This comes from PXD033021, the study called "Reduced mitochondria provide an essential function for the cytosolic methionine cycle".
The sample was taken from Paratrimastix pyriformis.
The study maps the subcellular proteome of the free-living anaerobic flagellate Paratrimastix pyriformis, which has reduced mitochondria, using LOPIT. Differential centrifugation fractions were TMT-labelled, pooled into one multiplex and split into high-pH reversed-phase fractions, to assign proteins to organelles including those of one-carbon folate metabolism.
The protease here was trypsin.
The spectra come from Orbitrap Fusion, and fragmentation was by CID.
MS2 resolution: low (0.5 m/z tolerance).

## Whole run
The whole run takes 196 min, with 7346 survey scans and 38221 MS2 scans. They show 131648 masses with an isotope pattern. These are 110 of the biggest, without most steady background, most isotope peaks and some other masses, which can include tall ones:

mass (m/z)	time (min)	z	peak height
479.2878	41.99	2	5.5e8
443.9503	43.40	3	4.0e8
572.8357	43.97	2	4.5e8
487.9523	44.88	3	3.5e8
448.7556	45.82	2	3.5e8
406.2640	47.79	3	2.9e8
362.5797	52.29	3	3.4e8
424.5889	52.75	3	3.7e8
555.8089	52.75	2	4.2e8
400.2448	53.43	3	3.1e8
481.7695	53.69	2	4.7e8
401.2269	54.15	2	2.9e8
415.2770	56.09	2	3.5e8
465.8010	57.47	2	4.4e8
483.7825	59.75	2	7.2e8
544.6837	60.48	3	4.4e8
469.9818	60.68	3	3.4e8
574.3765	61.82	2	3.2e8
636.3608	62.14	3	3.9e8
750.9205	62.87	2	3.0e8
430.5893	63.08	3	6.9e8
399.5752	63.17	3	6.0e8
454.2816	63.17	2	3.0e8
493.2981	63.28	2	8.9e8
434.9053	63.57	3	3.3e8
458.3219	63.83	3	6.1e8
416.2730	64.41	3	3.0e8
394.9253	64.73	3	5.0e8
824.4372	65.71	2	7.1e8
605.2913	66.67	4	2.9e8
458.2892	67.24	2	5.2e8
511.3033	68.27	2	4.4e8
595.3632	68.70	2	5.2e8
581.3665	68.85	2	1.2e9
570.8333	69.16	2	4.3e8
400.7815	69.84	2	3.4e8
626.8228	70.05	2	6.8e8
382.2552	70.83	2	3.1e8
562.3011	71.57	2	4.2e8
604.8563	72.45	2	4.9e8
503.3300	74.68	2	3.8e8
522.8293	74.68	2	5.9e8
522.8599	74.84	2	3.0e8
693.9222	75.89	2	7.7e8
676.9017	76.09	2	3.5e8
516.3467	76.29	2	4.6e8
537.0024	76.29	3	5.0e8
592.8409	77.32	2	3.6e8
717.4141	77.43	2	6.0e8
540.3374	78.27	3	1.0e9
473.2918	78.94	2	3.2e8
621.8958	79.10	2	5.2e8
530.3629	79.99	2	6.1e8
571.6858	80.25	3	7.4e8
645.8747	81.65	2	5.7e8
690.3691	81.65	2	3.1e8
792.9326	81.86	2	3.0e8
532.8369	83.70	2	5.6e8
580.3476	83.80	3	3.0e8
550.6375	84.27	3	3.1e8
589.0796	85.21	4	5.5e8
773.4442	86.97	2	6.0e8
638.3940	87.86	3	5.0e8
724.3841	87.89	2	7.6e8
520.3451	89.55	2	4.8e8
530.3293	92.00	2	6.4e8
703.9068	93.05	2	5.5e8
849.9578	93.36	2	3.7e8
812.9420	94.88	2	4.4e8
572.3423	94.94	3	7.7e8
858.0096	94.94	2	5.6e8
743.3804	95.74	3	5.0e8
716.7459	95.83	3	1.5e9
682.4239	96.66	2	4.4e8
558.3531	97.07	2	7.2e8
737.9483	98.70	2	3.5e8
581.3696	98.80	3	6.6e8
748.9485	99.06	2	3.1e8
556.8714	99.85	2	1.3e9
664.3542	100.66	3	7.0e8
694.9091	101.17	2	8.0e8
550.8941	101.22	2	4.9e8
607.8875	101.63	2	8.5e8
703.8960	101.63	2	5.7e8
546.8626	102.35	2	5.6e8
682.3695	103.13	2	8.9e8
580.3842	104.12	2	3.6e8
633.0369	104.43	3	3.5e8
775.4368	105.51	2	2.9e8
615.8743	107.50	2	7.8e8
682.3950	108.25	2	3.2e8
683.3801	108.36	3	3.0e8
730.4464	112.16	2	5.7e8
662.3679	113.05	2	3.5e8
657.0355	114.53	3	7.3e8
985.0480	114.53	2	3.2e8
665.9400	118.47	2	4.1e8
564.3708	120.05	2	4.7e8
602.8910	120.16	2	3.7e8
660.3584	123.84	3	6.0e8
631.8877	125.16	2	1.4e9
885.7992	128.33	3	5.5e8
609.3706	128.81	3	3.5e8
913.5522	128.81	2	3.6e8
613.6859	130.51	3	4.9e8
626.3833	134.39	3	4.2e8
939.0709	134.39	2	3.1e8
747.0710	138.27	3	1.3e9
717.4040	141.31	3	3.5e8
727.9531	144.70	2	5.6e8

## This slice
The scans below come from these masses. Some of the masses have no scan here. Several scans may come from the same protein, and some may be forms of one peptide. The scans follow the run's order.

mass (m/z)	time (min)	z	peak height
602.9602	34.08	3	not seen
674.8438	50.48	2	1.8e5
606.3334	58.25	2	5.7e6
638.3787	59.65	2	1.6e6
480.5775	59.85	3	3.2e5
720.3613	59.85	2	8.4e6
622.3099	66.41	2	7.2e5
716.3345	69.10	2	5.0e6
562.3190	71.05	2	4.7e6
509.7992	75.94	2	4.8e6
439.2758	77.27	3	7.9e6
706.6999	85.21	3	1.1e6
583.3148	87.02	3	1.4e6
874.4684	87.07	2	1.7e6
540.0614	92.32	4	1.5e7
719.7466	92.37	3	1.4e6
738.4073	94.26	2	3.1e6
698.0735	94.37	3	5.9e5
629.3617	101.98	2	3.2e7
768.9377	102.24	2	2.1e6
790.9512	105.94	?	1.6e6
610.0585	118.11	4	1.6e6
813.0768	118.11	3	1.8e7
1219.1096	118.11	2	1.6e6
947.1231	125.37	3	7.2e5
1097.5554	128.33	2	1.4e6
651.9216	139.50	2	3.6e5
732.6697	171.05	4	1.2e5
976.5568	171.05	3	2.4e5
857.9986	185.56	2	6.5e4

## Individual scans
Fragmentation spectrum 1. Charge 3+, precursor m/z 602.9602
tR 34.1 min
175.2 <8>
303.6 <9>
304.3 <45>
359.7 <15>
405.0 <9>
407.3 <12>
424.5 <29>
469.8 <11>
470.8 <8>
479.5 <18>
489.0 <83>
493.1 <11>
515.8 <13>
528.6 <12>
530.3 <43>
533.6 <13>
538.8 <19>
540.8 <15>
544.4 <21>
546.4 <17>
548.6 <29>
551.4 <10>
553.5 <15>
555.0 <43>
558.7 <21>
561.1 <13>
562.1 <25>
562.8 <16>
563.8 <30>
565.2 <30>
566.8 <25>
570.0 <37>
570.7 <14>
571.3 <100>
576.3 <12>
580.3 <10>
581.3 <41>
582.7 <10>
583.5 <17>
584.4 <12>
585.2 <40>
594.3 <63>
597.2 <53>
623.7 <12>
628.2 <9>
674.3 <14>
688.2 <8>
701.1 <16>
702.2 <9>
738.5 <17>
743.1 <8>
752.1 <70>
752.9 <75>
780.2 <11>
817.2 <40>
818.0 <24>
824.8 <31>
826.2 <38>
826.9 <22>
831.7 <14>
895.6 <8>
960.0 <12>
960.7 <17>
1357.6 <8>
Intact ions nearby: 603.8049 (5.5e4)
Candidate: (+229.16)-TGAAATEEEREEER
Assignment confidence: 98%
Identified fragments: 175.2 y_1+ | 304.3 y_2+ | 359.7 y_5++ | 407.3 b_7-H2O++ | 424.5 y_6++ | 489.0 y_7++ | 493.1 y_13+++ | 530.3 b_4+ | 544.4 y_8-H2O++ or y_4-H2O+ | 553.5 y_8++ | 562.1 y_4+ | 597.2 precursor-H2O+++ | 623.7 b_10++ | 688.2 b_11++ | 743.1 b_12-H2O++ | 752.9 b_12++ | 817.2 b_13++ | 1357.6 b_11-NH3+

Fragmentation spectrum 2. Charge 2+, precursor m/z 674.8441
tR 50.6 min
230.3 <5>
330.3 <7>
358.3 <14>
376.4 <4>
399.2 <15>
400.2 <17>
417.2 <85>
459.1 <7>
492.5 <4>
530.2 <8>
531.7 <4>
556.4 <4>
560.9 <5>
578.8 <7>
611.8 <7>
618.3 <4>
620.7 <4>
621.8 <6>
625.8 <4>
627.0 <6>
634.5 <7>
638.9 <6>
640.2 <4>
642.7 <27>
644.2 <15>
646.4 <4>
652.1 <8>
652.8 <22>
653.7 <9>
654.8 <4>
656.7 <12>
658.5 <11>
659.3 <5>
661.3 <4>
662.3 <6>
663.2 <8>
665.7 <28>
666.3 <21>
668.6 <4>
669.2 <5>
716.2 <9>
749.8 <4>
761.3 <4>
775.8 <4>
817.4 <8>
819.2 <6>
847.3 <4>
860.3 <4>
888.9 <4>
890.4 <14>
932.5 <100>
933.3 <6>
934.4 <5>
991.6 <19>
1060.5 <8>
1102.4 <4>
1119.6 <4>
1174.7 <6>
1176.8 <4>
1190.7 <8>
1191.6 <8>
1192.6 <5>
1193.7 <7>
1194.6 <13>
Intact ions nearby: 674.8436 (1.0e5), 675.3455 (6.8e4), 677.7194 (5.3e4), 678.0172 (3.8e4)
Candidate: (+229.16)-QTAWTDQGGR
Assignment confidence: 99%
Identified fragments: 330.3 a_1+ | 358.3 b_1+ | 399.2 y_4-H2O+ | 400.2 y_4-NH3+ | 417.2 y_4+ | 459.1 b_2+ | 530.2 b_3+ | 665.7 precursor-H2O++ | 817.4 b_5+ | 890.4 y_8+ | 932.5 b_6+ | 933.3 b_6+ isotope | 991.6 y_9+ | 1060.5 b_7+ | 1174.7 b_9+

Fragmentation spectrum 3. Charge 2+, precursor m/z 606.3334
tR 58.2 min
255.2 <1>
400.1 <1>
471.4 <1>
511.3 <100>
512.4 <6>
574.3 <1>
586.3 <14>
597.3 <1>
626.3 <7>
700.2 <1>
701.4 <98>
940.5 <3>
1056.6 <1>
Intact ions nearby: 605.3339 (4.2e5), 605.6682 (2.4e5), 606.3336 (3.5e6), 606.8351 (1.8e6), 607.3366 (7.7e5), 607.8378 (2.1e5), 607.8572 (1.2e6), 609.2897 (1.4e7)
Candidate: (+229.16)-GLADDPAAPR
Assignment confidence: 99%
Identified fragments: 255.2 y_2-NH3+ | 471.4 b_3+ | 511.3 y_5+ | 512.4 y_5+ isotope | 586.3 b_4+ | 626.3 y_6+ | 701.4 b_5+ | 940.5 b_8+

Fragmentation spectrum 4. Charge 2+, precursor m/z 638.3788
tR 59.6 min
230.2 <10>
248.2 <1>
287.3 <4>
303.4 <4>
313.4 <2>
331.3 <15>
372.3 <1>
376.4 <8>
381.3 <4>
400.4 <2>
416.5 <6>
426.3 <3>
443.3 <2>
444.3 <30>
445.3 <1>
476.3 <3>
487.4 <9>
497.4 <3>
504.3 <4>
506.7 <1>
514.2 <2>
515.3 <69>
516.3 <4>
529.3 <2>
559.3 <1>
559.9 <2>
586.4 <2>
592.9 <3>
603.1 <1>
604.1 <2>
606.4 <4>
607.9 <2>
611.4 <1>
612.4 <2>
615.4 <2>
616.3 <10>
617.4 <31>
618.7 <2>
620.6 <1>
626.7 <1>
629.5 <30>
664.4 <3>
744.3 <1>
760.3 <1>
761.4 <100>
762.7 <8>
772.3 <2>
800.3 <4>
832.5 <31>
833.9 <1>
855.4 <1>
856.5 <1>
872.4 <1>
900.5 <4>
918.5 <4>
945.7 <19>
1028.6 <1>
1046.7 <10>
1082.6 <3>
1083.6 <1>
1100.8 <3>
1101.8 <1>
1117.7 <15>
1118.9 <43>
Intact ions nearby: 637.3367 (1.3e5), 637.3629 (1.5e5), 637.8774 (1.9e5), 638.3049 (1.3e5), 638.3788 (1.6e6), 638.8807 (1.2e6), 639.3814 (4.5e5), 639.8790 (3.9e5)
Candidate: (+229.16)-TLAPC(+57.02)QK(+229.16)
Assignment confidence: 99%
Identified fragments: 303.4 a_1+ | 331.3 b_1+ | 376.4 y_1+ | 381.3 y_4++ | 416.5 a_2+ | 426.3 b_2-H2O+ | 444.3 b_2+ | 445.3 b_2+ isotope | 487.4 a_3+ or y_2-NH3+ | 497.4 b_3-H2O+ | 504.3 y_2+ | 515.3 b_3+ | 516.3 b_3+ isotope | 629.5 precursor-H2O++ | 664.4 y_3+ | 761.4 y_4+ | 832.5 y_5+ | 900.5 b_6+ | 945.7 y_6+

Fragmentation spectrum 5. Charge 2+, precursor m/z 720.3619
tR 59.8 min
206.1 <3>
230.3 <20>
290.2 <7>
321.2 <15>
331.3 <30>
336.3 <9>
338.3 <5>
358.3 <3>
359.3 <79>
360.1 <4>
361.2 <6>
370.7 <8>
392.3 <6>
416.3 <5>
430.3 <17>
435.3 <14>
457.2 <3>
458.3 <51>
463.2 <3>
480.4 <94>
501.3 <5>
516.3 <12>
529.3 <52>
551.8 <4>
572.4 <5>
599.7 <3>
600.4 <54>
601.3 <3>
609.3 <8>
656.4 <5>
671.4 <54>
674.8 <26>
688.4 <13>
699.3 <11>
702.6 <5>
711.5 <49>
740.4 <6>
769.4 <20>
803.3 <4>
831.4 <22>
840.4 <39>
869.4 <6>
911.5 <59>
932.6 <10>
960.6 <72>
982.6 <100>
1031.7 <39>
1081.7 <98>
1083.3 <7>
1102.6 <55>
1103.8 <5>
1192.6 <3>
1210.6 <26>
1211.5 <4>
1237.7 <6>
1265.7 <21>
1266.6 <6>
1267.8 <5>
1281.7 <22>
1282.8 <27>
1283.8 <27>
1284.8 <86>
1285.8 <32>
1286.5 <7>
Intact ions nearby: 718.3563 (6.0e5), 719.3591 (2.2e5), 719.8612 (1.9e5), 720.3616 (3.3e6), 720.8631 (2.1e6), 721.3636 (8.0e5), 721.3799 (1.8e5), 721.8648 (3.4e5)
Candidate: (+229.16)-EVAAAC(+57.02)EAAYR
Assignment confidence: 99%
Identified fragments: 321.2 y_2-NH3+ | 331.3 a_1+ | 338.3 y_2+ | 359.3 b_1+ | 360.1 b_1+ isotope | 392.3 y_3-NH3+ | 430.3 a_2+ | 458.3 b_2+ | 480.4 y_4+ | 501.3 a_3+ | 529.3 b_3+ | 572.4 a_4+ | 600.4 b_4+ | 601.3 b_4+ isotope | 609.3 y_5+ | 671.4 b_5+ | 711.5 precursor-H2O++ | 769.4 y_6+ | 831.4 b_6+ | 840.4 y_7+ | 911.5 y_8+ | 932.6 a_7+ | 960.6 b_7+ | 982.6 y_9+ | 1031.7 b_8+ | 1081.7 y_10+ | 1102.6 b_9+ | 1103.8 b_9+ isotope | 1237.7 a_10+ | 1265.7 b_10+ | 1266.6 b_10+ isotope

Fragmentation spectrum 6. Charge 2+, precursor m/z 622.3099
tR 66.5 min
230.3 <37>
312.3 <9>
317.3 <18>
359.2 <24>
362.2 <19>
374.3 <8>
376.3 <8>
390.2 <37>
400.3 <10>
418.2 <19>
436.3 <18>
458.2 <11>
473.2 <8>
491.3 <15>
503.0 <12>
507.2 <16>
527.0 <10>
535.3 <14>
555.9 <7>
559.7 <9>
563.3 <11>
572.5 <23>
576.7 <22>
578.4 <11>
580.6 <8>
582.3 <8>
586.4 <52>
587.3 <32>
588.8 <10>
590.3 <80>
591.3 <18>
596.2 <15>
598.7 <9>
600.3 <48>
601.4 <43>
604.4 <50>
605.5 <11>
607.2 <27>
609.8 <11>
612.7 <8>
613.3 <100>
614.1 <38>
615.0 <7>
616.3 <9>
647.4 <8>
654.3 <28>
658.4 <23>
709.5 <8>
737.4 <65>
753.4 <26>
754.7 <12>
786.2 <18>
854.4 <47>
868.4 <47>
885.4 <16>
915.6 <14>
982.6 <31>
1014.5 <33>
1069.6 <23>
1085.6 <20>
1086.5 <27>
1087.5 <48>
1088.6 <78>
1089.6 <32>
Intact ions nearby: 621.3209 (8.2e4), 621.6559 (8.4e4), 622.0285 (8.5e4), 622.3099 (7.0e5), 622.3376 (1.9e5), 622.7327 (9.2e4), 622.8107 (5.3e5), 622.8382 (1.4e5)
Candidate: (+229.16)-C(+57.02)TVFMNSR
Assignment confidence: 99%
Identified fragments: 359.2 y_3-NH3+ | 362.2 a_1+ | 376.3 y_3+ | 390.2 b_1+ | 473.2 b_2-H2O+ | 491.3 b_2+ | 507.2 y_4+ | 590.3 b_3+ | 591.3 b_3+ isotope | 613.3 precursor-H2O++ | 654.3 y_5+ | 709.5 a_4+ | 737.4 b_4+ | 753.4 y_6+ | 854.4 y_7+ | 868.4 b_5+ | 982.6 b_6+ | 1069.6 b_7+

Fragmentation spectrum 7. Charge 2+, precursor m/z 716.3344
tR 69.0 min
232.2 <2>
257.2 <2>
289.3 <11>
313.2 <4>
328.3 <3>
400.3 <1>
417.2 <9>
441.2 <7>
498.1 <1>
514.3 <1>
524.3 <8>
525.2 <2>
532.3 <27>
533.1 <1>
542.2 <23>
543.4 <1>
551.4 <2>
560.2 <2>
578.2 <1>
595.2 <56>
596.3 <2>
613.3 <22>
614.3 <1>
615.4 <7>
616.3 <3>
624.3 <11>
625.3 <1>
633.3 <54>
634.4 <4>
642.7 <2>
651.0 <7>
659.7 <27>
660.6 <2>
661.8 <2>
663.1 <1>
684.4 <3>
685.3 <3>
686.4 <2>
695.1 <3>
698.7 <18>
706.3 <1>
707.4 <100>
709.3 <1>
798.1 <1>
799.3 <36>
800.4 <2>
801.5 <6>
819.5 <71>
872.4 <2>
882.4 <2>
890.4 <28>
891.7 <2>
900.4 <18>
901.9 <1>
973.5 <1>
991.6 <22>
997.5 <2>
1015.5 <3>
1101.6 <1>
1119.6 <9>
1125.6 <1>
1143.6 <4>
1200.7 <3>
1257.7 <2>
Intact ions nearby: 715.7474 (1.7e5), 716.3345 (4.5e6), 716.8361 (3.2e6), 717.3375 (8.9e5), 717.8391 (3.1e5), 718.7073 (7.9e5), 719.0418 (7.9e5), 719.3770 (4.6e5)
Compared with scan 2, this peptide measures about 82.98 Da heavier. Shared peaks include that scan's y_4+, y_8+ and y_9+. Shifted by that mass: scan 2's b_1+ to 441.2 (b_4+ here), b_2+ to 542.2 (b_5+ here), b_3+ to 613.3 (b_6+ here), b_5+ to 900.4 (b_8+ here), b_6+ to 1015.5 (b_9+ here).
Candidate: (+42.01)-AAQQTAWTDQGGR
Assignment confidence: 99%
Identified fragments: 232.2 y_2+ | 289.3 y_3+ | 313.2 b_3+ | 417.2 y_4+ | 441.2 b_4+ | 524.3 b_5-H2O+ | 532.3 y_5+ | 533.1 y_5+ isotope | 542.2 b_5+ | 543.4 b_5+ isotope | 560.2 y_10++ | 595.2 b_6-H2O+ | 613.3 b_6+ | 614.3 b_6+ isotope | 615.4 y_6-H2O+ | 624.3 y_11++ | 633.3 y_6+ | 634.4 y_6+ isotope | 651.0 y_12-H2O++ | 659.7 y_12++ | 707.4 precursor-H2O++ | 799.3 b_7+ | 800.4 b_7+ isotope | 801.5 y_7-H2O+ | 819.5 y_7+ | 890.4 y_8+ | 900.4 b_8+ | 991.6 y_9+ | 1015.5 b_9+ | 1119.6 y_10+ | 1143.6 b_10+ | 1200.7 b_11+ | 1257.7 b_12+

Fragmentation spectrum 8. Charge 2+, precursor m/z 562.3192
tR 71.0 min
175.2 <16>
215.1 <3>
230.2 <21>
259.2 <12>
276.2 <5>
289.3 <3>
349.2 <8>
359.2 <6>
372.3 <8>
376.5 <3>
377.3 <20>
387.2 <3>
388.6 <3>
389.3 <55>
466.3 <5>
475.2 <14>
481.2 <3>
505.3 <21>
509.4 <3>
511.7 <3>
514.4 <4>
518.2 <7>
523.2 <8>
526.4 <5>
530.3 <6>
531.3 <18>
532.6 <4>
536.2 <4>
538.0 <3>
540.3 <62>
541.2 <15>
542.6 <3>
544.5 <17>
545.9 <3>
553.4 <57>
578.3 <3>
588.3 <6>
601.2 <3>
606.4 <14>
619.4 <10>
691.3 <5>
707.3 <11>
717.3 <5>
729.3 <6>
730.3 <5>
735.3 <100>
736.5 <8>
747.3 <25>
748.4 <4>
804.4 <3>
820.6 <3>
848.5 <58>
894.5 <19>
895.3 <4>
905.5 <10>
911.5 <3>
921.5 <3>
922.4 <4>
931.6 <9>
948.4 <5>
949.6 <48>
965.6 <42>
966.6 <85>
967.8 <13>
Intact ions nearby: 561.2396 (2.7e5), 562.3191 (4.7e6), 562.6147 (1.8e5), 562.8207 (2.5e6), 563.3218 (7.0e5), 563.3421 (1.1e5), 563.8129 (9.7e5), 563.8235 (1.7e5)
Candidate: (+229.16)-FQTELTR
Assignment confidence: 99%
Identified fragments: 175.2 y_1+ | 259.2 y_2-NH3+ | 276.2 y_2+ | 349.2 a_1+ | 372.3 y_3-NH3+ | 377.3 b_1+ | 389.3 y_3+ | 505.3 b_2+ | 553.4 precursor-H2O++ | 578.3 a_3+ | 606.4 b_3+ | 619.4 y_5+ | 735.3 b_4+ | 736.5 b_4+ isotope | 747.3 y_6+ | 748.4 y_6+ isotope | 848.5 b_5+ | 931.6 b_6-H2O+ | 949.6 b_6+

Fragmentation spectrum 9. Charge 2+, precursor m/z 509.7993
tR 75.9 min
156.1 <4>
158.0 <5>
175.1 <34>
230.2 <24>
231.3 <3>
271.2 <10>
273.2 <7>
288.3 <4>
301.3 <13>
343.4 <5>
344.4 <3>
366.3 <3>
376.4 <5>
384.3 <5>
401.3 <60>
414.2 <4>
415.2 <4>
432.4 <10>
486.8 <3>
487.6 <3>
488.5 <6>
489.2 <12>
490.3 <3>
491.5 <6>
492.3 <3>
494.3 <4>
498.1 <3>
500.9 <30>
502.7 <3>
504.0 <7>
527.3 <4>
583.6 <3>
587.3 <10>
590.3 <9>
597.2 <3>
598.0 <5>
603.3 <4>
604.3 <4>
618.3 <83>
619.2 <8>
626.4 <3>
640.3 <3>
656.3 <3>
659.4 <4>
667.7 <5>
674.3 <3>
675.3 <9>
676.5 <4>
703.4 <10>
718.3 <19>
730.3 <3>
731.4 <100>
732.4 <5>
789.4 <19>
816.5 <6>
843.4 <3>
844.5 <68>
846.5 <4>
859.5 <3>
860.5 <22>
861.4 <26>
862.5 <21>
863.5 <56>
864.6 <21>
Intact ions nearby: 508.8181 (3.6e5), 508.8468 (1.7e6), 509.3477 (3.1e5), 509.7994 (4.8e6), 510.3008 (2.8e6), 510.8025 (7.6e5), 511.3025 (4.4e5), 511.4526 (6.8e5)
Candidate: (+229.16)-AMGELIR
Assignment confidence: 95%
Identified fragments: 175.1 y_1+ | 271.2 y_2-NH3+ | 273.2 a_1+ | 288.3 y_2+ | 301.3 b_1+ | 384.3 y_3-NH3+ | 401.3 y_3+ | 414.2 b_2-H2O+ | 432.4 b_2+ | 489.2 b_3+ | 490.3 b_3+ isotope | 500.9 precursor-H2O++ | 587.3 y_5+ | 590.3 a_4+ | 618.3 b_4+ | 619.2 b_4+ isotope | 703.4 a_5+ | 718.3 y_6+ | 731.4 b_5+ | 732.4 b_5+ isotope | 816.5 a_6+ | 844.5 b_6+

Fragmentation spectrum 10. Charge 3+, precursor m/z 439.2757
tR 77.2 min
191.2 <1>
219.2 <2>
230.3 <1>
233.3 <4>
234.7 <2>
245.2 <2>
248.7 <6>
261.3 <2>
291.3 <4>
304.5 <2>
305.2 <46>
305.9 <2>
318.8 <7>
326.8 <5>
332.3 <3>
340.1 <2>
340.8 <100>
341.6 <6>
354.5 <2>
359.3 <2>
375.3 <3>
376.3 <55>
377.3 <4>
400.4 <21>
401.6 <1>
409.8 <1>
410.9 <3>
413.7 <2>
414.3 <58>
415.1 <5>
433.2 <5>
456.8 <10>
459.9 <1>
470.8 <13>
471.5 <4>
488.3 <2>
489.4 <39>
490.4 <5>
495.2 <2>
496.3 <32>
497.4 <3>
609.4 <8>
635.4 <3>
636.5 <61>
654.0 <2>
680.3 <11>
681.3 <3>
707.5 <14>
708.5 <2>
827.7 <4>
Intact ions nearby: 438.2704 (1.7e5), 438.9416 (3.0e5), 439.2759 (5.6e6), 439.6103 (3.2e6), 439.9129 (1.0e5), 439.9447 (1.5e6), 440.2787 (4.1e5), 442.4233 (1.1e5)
Candidate: (+229.16)-EHLAFIK(+229.16)
Assignment confidence: 99%
Identified fragments: 248.7 b_2++ | 305.2 b_3++ | 318.8 y_3++ | 340.8 b_4++ | 376.3 y_1+ | 377.3 y_1+ isotope | 410.9 y_5++ | 414.3 b_5++ | 470.8 b_6++ | 489.4 y_2+ | 490.4 y_2+ isotope | 496.3 b_2+ | 497.4 b_2+ isotope | 609.4 b_3+ | 636.5 y_3+ | 680.3 b_4+ | 681.3 b_4+ isotope | 707.5 y_4+ | 708.5 y_4+ isotope

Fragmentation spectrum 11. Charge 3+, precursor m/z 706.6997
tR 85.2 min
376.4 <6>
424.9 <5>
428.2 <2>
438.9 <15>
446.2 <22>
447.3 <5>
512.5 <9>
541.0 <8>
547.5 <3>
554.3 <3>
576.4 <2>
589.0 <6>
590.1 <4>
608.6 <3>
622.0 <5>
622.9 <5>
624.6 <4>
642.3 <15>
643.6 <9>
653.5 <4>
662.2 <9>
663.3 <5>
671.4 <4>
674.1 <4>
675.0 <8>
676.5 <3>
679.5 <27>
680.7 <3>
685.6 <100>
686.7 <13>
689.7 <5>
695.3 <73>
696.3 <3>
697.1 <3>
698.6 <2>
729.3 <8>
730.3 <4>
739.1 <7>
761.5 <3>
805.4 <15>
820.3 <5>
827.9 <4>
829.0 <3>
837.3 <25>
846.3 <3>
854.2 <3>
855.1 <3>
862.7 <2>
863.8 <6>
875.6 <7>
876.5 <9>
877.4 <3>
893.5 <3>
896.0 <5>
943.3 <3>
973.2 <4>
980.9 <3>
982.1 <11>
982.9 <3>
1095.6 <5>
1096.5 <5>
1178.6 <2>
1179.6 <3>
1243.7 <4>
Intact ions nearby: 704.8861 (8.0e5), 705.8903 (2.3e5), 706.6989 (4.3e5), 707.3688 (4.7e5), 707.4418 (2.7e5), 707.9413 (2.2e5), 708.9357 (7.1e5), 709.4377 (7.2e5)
Candidate: (+229.16)-LVSLPHM(+15.99)GYNVTDSPSR
Assignment confidence: 99%
Identified fragments: 428.2 y_4-H2O+ | 438.9 b_6++ | 446.2 y_4+ | 447.3 y_4+ isotope | 512.5 b_7++ | 541.0 b_8++ | 642.3 b_4+ | 662.2 y_6+ | 679.5 b_10++ | 729.3 b_11++ | 837.3 b_13++ | 876.5 b_6+ | 877.4 b_6+ isotope | 1243.7 b_9+

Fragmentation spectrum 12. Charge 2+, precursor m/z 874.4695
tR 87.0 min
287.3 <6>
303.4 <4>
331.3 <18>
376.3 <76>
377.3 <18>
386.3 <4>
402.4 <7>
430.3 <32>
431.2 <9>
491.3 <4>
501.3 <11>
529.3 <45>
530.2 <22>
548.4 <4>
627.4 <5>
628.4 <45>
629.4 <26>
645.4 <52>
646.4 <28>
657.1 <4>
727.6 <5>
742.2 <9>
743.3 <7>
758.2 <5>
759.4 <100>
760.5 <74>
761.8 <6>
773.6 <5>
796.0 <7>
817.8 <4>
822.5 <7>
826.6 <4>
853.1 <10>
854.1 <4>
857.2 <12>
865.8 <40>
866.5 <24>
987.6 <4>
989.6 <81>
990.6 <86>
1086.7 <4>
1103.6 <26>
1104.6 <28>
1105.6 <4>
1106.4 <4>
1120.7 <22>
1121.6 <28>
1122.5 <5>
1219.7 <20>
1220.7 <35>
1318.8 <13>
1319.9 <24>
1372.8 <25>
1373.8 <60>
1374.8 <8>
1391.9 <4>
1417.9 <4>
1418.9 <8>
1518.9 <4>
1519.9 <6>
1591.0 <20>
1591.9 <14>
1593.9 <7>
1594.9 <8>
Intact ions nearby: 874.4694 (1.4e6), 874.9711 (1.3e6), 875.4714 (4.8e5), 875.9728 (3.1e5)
Candidate: (+229.16)-TVVVMDDNPGDK(+229.16)
Assignment confidence: 99%
Identified fragments: 303.4 a_1+ | 331.3 b_1+ | 376.3 y_1+ | 377.3 y_1+ isotope | 402.4 a_2+ | 430.3 b_2+ | 431.2 b_2+ isotope | 491.3 y_2+ | 501.3 a_3+ | 529.3 b_3+ | 548.4 y_3+ | 627.4 y_4-H2O+ | 628.4 b_4+ | 645.4 y_4+ | 646.4 y_4+ isotope | 759.4 y_5+ or b_5+ | 865.8 precursor-H2O++ | 989.6 y_7+ | 1086.7 b_8-NH3+ | 1103.6 b_8+ | 1120.7 y_8+ | 1219.7 y_9+ | 1318.8 y_10+ | 1372.8 b_11+ | 1417.9 y_11+

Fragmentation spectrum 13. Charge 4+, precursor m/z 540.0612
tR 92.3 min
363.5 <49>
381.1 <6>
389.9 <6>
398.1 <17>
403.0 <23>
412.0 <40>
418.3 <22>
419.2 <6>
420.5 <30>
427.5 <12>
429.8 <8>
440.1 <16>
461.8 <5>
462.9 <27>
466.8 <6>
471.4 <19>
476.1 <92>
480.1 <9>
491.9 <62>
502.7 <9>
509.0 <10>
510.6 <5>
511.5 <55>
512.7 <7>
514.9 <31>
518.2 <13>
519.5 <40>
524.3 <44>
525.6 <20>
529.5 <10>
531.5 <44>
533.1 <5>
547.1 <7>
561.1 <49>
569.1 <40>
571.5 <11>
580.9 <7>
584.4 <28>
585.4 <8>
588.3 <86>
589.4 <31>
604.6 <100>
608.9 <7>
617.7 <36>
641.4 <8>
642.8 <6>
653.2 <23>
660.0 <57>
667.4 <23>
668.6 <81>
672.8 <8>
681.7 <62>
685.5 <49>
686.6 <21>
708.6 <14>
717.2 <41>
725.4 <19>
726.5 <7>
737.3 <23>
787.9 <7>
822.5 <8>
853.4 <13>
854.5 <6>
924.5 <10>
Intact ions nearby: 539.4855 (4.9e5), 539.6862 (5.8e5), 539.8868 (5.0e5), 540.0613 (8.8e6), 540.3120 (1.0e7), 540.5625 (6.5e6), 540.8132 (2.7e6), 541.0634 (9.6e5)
Candidate: (+229.16)-GAILTHQAVLAGAHGIWGR
Assignment confidence: 99%
Identified fragments: 412.0 b_6++ | 418.3 y_3+ | 419.2 y_3+ isotope | 427.5 y_8++ | 462.9 y_9++ | 471.4 b_3+ | 476.1 b_7++ | 491.9 y_14+++ | 511.5 b_8++ | 519.5 y_10++ | 525.6 y_15+++ | 531.5 y_4+ | 561.1 b_9++ | 569.1 y_11++ | 584.4 b_4+ | 585.4 b_4+ isotope | 588.3 y_5+ | 589.4 y_5+ isotope | 604.6 y_12++ | 617.7 b_10++ | 653.2 b_11++ | 667.4 b_5-H2O+ | 668.6 y_13++ | 681.7 b_12++ | 685.5 b_5+ | 686.6 b_5+ isotope | 717.2 b_13++ | 725.4 y_6+ | 726.5 y_6+ isotope | 737.3 y_14++ | 822.5 b_6+ | 853.4 y_8+ | 854.5 y_8+ isotope | 924.5 y_9+

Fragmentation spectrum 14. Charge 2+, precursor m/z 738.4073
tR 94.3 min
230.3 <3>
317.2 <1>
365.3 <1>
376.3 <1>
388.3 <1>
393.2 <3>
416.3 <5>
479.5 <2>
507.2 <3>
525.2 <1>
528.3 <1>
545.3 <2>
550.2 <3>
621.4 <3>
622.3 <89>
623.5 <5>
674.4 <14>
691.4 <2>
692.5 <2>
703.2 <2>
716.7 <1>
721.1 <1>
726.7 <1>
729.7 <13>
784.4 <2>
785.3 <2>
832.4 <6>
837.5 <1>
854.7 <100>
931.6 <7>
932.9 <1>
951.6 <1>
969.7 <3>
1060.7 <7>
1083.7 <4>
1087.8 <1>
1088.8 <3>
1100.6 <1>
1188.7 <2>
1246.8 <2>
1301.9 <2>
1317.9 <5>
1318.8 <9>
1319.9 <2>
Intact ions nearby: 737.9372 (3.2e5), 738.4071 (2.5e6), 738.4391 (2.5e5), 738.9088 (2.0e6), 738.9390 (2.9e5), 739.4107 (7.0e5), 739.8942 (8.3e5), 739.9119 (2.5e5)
Candidate: (+229.16)-YNDPLVEQLR
Assignment confidence: 99%
Identified fragments: 393.2 b_1+ | 416.3 y_3+ | 479.5 a_2+ | 507.2 b_2+ | 545.3 y_4+ | 622.3 b_3+ | 623.5 b_3+ isotope | 691.4 a_4+ | 729.7 precursor-H2O++ | 832.4 b_5+ | 854.7 y_7+ | 931.6 b_6+ | 969.7 y_8+ | 1060.7 b_7+ | 1083.7 y_9+ | 1188.7 b_8+ | 1301.9 b_9+

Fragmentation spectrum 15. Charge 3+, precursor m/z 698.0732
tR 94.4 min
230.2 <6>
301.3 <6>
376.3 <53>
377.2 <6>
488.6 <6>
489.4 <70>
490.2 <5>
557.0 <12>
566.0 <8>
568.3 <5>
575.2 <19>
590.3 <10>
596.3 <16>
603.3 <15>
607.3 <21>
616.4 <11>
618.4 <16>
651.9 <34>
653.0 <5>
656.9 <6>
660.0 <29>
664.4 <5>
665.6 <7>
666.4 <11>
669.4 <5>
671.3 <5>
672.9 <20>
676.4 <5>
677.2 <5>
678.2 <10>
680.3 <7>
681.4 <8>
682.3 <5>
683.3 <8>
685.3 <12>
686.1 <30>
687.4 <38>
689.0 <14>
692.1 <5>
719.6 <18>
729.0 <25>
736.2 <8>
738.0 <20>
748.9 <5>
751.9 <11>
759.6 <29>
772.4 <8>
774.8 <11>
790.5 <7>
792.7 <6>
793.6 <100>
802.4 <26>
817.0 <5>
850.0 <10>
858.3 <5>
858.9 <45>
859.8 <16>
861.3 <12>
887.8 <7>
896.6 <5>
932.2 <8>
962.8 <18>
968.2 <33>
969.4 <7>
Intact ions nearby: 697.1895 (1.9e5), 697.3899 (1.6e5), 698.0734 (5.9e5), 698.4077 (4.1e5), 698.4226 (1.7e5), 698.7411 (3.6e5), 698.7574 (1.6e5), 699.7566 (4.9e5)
Candidate: (+229.16)-APPTPPATPTAAATEIK(+229.16)
Assignment confidence: 99%
Identified fragments: 301.3 b_1+ | 376.3 y_1+ | 377.2 y_1+ isotope | 489.4 y_2+ | 490.2 y_2+ isotope | 557.0 y_9-H2O++ | 566.0 y_9++ | 596.3 b_4+ | 607.3 b_11-H2O++ or y_10-H2O++ | 616.4 y_10++ or b_11++ | 618.4 y_3+ | 651.9 y_11++ or b_12++ | 687.4 b_13++ | 719.6 y_4+ | 729.0 b_14-H2O++ | 738.0 b_14++ | 748.9 y_13++ | 772.4 b_6-H2O+ or y_5-H2O+ | 793.6 b_15-H2O++ | 802.4 b_15++ | 850.0 b_16-H2O++ | 858.9 b_16++ | 861.3 y_6+ or b_7+ | 896.6 y_16++

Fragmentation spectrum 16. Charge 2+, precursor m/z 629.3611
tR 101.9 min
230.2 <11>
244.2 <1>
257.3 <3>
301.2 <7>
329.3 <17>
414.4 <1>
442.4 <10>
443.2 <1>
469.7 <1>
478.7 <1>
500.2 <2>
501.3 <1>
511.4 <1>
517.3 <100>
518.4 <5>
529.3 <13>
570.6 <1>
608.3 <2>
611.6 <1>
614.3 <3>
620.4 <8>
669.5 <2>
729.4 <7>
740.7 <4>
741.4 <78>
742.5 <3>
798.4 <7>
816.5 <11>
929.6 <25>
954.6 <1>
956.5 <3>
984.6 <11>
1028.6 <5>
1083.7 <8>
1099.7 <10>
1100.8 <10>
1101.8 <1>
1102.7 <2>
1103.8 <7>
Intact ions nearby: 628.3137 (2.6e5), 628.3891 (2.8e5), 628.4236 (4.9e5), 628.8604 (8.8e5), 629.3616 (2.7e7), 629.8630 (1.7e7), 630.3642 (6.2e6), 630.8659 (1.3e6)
Candidate: (+229.16)-VLSPDGWVR
Assignment confidence: 99%
Identified fragments: 257.3 y_2-NH3+ | 301.2 a_1+ | 329.3 b_1+ | 414.4 a_2+ | 442.4 b_2+ | 500.2 y_4-NH3+ | 511.4 b_3-H2O+ | 517.3 y_4+ | 518.4 y_4+ isotope | 529.3 b_3+ | 608.3 b_4-H2O+ | 614.3 y_5-H2O+ | 620.4 precursor-H2O++ | 729.4 y_6+ | 741.4 b_5+ | 742.5 b_5+ isotope | 816.5 y_7+ | 929.6 y_8+ | 956.5 a_7+ | 984.6 b_7+ | 1083.7 b_8+

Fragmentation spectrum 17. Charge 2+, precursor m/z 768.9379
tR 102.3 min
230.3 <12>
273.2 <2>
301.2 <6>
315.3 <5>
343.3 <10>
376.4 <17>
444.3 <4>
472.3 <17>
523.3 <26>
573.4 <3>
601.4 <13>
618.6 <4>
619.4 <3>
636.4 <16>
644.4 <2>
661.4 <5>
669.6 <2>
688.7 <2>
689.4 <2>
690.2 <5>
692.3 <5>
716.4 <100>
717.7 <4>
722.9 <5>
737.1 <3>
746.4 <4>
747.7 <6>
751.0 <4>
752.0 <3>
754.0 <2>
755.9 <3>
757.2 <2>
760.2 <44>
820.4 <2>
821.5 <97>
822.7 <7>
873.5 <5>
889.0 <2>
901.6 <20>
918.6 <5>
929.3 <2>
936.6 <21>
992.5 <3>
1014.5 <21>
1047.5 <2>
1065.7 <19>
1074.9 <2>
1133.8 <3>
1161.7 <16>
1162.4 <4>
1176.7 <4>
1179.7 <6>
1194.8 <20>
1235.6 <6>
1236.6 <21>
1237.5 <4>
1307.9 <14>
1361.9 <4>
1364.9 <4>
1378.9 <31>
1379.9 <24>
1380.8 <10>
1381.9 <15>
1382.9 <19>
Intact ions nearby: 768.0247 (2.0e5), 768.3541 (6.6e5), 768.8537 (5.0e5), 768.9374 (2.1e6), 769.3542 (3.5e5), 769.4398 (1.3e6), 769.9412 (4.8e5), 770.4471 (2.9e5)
Candidate: (+229.16)-LEEN(+0.98)GQLFK(+229.16)
Assignment confidence: 99%
Identified fragments: 315.3 a_1+ | 343.3 b_1+ | 376.4 y_1+ | 444.3 a_2+ | 472.3 b_2+ | 523.3 y_2+ | 573.4 a_3+ | 601.4 b_3+ | 636.4 y_3+ | 716.4 b_4+ | 760.2 precursor-H2O++ | 821.5 y_5+ | 822.7 y_5+ isotope | 873.5 a_6+ | 901.6 b_6+ | 918.6 y_6-H2O+ | 936.6 y_6+ | 1014.5 b_7+ | 1047.5 y_7-H2O+ | 1065.7 y_7+ | 1161.7 b_8+ | 1176.7 y_8-H2O+ | 1194.8 y_8+

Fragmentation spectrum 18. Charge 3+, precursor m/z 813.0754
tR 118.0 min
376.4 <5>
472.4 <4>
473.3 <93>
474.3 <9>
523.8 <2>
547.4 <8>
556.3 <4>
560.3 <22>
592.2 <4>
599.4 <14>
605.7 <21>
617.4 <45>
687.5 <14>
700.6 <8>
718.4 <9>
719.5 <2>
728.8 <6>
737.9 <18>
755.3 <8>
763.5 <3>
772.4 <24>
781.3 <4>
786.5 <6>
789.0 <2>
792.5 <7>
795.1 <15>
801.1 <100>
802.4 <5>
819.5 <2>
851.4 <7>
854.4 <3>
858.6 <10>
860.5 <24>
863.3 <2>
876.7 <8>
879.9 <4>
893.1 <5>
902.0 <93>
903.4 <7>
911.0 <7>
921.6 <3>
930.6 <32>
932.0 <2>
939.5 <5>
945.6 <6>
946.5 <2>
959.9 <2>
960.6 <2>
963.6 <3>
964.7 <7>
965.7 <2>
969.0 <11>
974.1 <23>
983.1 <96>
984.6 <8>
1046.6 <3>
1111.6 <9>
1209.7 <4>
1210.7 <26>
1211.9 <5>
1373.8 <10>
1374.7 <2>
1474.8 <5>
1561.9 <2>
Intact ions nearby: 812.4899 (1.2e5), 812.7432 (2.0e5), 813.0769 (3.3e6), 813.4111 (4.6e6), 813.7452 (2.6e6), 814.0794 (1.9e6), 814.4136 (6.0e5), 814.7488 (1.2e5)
Candidate: (+229.16)-ATDWC(+57.02)TFVYTSGTTGSPK(+229.16)
Assignment confidence: 99%
Identified fragments: 376.4 y_1+ | 473.3 y_2+ | 474.3 y_2+ isotope | 560.3 y_3+ | 599.4 y_4-H2O+ | 617.4 y_4+ | 687.5 b_9++ | 700.6 y_5-H2O+ | 718.4 y_5+ | 719.5 y_5+ isotope | 772.4 b_11-H2O++ | 781.3 b_11++ | 801.1 b_12-H2O++ | 802.4 y_6-NH3+ | 819.5 y_6+ | 851.4 b_13-H2O++ | 858.6 y_7-H2O+ | 860.5 b_13++ | 863.3 b_5+ | 876.7 y_7+ | 902.0 b_14-H2O++ | 911.0 b_14++ | 930.6 b_15-H2O++ | 939.5 b_15++ | 945.6 y_8-H2O+ | 963.6 y_8+ | 974.1 b_16-H2O++ | 983.1 b_16++ | 1046.6 y_9-H2O+ | 1111.6 b_7+ | 1209.7 y_10-H2O+ | 1210.7 b_8+ | 1211.9 b_8+ isotope | 1373.8 b_9+ | 1374.7 b_9+ isotope | 1474.8 b_10+ | 1561.9 b_11+

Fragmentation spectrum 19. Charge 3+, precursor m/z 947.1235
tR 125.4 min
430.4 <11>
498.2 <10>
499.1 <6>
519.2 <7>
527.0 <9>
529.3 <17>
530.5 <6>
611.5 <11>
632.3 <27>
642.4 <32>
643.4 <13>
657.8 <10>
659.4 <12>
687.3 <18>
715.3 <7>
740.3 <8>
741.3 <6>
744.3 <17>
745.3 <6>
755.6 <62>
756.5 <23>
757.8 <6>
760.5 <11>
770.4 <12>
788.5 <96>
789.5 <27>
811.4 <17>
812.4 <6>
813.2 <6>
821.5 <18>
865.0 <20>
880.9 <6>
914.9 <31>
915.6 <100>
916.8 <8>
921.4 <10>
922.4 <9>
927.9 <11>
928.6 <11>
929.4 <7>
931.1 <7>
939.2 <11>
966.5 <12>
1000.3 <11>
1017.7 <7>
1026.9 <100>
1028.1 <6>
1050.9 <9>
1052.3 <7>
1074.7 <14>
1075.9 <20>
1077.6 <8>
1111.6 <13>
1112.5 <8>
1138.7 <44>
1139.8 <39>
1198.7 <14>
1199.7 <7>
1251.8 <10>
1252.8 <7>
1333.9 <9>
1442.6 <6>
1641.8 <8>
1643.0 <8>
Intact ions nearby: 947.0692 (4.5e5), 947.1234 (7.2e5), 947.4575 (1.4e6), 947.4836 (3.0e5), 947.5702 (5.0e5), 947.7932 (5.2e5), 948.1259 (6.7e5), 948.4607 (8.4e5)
Candidate: (+229.16)-MTGPATPPESPDDFDLQAELWHR
Assignment confidence: 99%
Identified fragments: 498.2 y_3+ | 519.2 b_3+ | 527.0 y_8++ | 611.5 y_4+ | 657.8 y_10++ | 659.4 a_5+ | 687.3 b_5+ | 715.3 y_11++ | 740.3 y_5+ | 770.4 b_6-H2O+ | 788.5 b_6+ | 789.5 b_6+ isotope | 811.4 y_6+ | 821.5 y_13++ | 865.0 y_14++ | 1017.7 y_17-H2O++ | 1026.9 y_17++ | 1050.9 b_18++ | 1111.6 b_9+ | 1198.7 b_10+ | 1199.7 b_10+ isotope | 1641.8 y_13+ | 1643.0 y_13+ isotope

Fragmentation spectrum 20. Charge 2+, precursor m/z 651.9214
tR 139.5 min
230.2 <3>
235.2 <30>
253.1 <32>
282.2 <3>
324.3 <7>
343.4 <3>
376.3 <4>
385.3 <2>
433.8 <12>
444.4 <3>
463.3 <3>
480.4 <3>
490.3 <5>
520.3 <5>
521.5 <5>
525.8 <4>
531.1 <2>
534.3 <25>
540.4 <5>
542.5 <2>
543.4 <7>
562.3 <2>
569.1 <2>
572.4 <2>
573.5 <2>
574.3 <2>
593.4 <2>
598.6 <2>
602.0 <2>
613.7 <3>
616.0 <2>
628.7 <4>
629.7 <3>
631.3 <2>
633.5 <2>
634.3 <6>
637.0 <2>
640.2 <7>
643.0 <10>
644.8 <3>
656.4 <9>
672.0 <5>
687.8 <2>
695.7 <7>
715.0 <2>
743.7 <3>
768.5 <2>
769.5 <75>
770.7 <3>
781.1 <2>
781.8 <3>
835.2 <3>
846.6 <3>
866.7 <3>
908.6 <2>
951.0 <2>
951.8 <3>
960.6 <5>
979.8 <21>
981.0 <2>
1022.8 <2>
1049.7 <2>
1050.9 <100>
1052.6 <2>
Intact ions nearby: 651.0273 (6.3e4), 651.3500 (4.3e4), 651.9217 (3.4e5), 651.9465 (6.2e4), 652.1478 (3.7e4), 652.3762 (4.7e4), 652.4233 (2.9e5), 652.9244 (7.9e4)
Candidate: (+229.16)-ITVLLPIAPH
Assignment confidence: 99%
Identified fragments: 235.2 y_2-H2O+ | 253.1 y_2+ | 343.4 b_1+ | 444.4 b_2+ | 534.3 y_5+ | 543.4 b_3+ | 643.0 precursor-H2O++ | 656.4 b_4+ | 769.5 b_5+ | 866.7 b_6+ | 960.6 y_9+ | 979.8 b_7+ | 981.0 b_7+ isotope | 1022.8 a_8+ | 1050.9 b_8+

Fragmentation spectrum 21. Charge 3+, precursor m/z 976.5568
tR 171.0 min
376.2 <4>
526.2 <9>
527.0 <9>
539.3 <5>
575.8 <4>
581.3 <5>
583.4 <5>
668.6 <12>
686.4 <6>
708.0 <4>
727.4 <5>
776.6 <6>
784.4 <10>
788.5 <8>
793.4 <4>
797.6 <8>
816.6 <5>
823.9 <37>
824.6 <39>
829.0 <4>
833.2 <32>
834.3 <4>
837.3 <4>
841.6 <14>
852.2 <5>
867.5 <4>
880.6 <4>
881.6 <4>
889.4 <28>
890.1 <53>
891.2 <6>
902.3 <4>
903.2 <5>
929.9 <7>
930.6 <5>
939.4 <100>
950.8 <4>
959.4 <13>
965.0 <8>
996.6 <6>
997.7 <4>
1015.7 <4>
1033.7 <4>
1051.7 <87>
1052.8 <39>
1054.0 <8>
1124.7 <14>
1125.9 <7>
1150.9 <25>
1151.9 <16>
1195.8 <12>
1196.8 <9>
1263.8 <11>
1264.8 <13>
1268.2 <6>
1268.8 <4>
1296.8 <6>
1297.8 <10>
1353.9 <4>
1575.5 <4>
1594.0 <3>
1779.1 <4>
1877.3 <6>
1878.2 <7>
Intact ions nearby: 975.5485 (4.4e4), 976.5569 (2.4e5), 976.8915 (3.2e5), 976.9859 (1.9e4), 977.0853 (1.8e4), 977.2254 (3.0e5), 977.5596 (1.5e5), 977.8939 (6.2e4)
Candidate: (+229.16)-LETLFYGAATGPTLIVPLGGSTYK(+229.16)
Assignment confidence: 99%
Identified fragments: 376.2 y_1+ | 539.3 y_2+ | 668.6 b_4-H2O+ or b_11-H2O++ | 686.4 b_4+ | 727.4 y_4+ | 776.6 b_13++ | 784.4 y_5+ | 823.9 b_14-H2O++ | 833.2 b_14++ | 841.6 y_6+ | 880.6 b_15-H2O++ | 889.4 b_15++ | 939.4 b_16++ | 996.6 b_6+ | 997.7 b_6+ isotope | 1033.7 y_8-H2O+ | 1051.7 y_8+ | 1052.8 y_8+ isotope | 1124.7 b_8+ | 1125.9 b_8+ isotope | 1150.9 y_9+ | 1151.9 y_9+ isotope | 1195.8 b_9+ | 1196.8 b_9+ isotope | 1263.8 y_10+ | 1296.8 b_10+ | 1353.9 b_11+ | 1877.3 b_16+ | 1878.2 b_16+ isotope

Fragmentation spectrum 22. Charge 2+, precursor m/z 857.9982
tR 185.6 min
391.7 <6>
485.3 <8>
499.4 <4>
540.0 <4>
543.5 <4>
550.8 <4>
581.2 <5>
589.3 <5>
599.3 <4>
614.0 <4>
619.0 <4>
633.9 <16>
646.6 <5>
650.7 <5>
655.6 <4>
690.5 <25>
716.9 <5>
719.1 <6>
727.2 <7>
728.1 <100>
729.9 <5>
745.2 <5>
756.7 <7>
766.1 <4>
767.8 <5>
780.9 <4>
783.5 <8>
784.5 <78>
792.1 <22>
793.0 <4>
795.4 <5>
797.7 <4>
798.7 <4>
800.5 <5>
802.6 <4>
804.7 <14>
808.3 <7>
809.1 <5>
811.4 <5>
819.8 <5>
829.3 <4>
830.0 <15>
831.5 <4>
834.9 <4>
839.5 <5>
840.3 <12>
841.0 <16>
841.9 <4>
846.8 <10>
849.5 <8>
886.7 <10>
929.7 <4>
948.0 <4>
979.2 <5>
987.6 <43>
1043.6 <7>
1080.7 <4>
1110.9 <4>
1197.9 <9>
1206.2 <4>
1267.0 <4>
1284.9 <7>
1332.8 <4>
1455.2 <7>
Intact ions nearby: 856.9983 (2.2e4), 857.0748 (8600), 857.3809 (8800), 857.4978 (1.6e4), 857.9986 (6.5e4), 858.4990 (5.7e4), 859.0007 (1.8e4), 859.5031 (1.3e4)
Candidate: (+229.16)-VVLMDVTPLSLGIE
Assignment confidence: 65%
Lower-ranked matches: another sequence or form (prob. 35%)
Identified fragments: 830.0 y_8+ | 886.7 b_6+ | 987.6 b_7+ | 1043.6 y_10+ | 1197.9 b_9+ | 1267.0 b_10-H2O+ | 1284.9 b_10+ | 1455.2 b_12+

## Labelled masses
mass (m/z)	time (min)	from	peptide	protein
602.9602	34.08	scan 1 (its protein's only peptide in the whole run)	(+229.16)-TGAAATEEEREEER	Uncharacterized protein (A0ABQ8UMX3) (rests on one peptide)
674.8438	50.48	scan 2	(+229.16)-QTAWTDQGGR	V-type proton ATPase subunit G (A0ABQ8URV0)
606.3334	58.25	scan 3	(+229.16)-GLADDPAAPR	N-acetyl-D-glucosamine kinase (A0ABQ8UMP5)
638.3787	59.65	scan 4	(+229.16)-TLAPC(+57.02)QK(+229.16)	Heat shock protein 70 (A0ABQ8URM6)
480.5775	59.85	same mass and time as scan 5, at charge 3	(+229.16)-EVAAAC(+57.02)EAAYR	N-acetyl-D-glucosamine kinase (A0ABQ8UMP5)
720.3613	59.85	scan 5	(+229.16)-EVAAAC(+57.02)EAAYR	N-acetyl-D-glucosamine kinase (A0ABQ8UMP5)
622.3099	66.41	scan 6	(+229.16)-C(+57.02)TVFMNSR	N-acetyl-D-glucosamine kinase (A0ABQ8UMP5)
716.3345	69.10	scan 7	(+42.01)-AAQQTAWTDQGGR	V-type proton ATPase subunit G (A0ABQ8URV0)
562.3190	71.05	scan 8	(+229.16)-FQTELTR	Heat shock protein 70 (A0ABQ8URM6)
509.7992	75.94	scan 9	(+229.16)-AMGELIR	N-acetyl-D-glucosamine kinase (A0ABQ8UMP5)
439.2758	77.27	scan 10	(+229.16)-EHLAFIK(+229.16)	Long chain acyl-CoA synthetase 7 (A0ABQ8UPX8)
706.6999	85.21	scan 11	(+229.16)-LVSLPHM(+15.99)GYNVTDSPSR	Long chain acyl-CoA synthetase 7 (A0ABQ8UPX8)
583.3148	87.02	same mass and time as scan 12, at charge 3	(+229.16)-TVVVMDDNPGDK(+229.16)	Long chain acyl-CoA synthetase 7 (A0ABQ8UPX8)
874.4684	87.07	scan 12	(+229.16)-TVVVMDDNPGDK(+229.16)	Long chain acyl-CoA synthetase 7 (A0ABQ8UPX8)
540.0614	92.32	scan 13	(+229.16)-GAILTHQAVLAGAHGIWGR	Long chain acyl-CoA synthetase 7 (A0ABQ8UPX8)
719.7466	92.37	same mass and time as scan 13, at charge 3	(+229.16)-GAILTHQAVLAGAHGIWGR	Long chain acyl-CoA synthetase 7 (A0ABQ8UPX8)
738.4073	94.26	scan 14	(+229.16)-YNDPLVEQLR	Heat shock protein 70 (A0ABQ8URM6)
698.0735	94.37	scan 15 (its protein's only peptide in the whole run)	(+229.16)-APPTPPATPTAAATEIK(+229.16)	Uncharacterized protein (A0ABQ8UGF4) (rests on one peptide)
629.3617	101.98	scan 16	(+229.16)-VLSPDGWVR	Long chain acyl-CoA synthetase 7 (A0ABQ8UPX8)
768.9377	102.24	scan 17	(+229.16)-LEEN(+0.98)GQLFK(+229.16)	V-type proton ATPase subunit G (A0ABQ8URV0)
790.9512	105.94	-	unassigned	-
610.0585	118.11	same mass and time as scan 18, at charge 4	(+229.16)-ATDWC(+57.02)TFVYTSGTTGSPK(+229.16)	Long chain acyl-CoA synthetase 7 (A0ABQ8UPX8)
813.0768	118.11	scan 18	(+229.16)-ATDWC(+57.02)TFVYTSGTTGSPK(+229.16)	Long chain acyl-CoA synthetase 7 (A0ABQ8UPX8)
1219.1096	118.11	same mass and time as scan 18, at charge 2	(+229.16)-ATDWC(+57.02)TFVYTSGTTGSPK(+229.16)	Long chain acyl-CoA synthetase 7 (A0ABQ8UPX8)
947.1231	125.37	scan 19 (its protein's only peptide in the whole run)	(+229.16)-MTGPATPPESPDDFDLQAELWHR	Uncharacterized protein (A0ABQ8USZ1) (rests on one peptide)
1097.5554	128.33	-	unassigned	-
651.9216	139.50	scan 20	(+229.16)-ITVLLPIAPH	Uncharacterized protein (A0ABQ8UST7)
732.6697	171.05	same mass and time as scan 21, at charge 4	(+229.16)-LETLFYGAATGPTLIVPLGGSTYK(+229.16)	Uncharacterized protein (A0ABQ8UST7)
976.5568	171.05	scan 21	(+229.16)-LETLFYGAATGPTLIVPLGGSTYK(+229.16)	Uncharacterized protein (A0ABQ8UST7)
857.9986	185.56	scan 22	(+229.16)-VVLMDVTPLSLGIE (uncertain)	Heat shock protein 70 (A0ABQ8URM6), if the peptide is right

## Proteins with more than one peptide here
- Scans 2, 7 and 17: 3 peptides of V-type proton ATPase subunit G (PAPYR_2501, A0ABQ8URV0). These scans cover residues 2-14 and 82-90 of its 125 residues.
- Scans 3, 5, 6 and 9: 4 peptides of N-acetyl-D-glucosamine kinase (PAPYR_4135, A0ABQ8UMP5). These scans cover residues 524-531, 909-919, 1261-1267 and 1627-1636 of its 1728 residues.
- Scans 4, 8 and 14: 3 peptides of Heat shock protein 70 (PAPYR_2959, A0ABQ8URM6). These scans cover residues 92-101, 315-321 and 335-341 of its 1073 residues. Scan 22 may belong here too.
- Scans 10, 11, 12, 13, 16 and 18: 6 peptides of Long chain acyl-CoA synthetase 7 (PAPYR_4319, A0ABQ8UPX8). These scans cover residues 196-202, 213-224, 261-278, 323-341, 526-542 and 566-574 of its 619 residues.
- Scans 20 and 21: 2 peptides of Uncharacterized protein (PAPYR_3236, A0ABQ8UST7). These scans cover residues 59-68 and 144-167 of its 229 residues.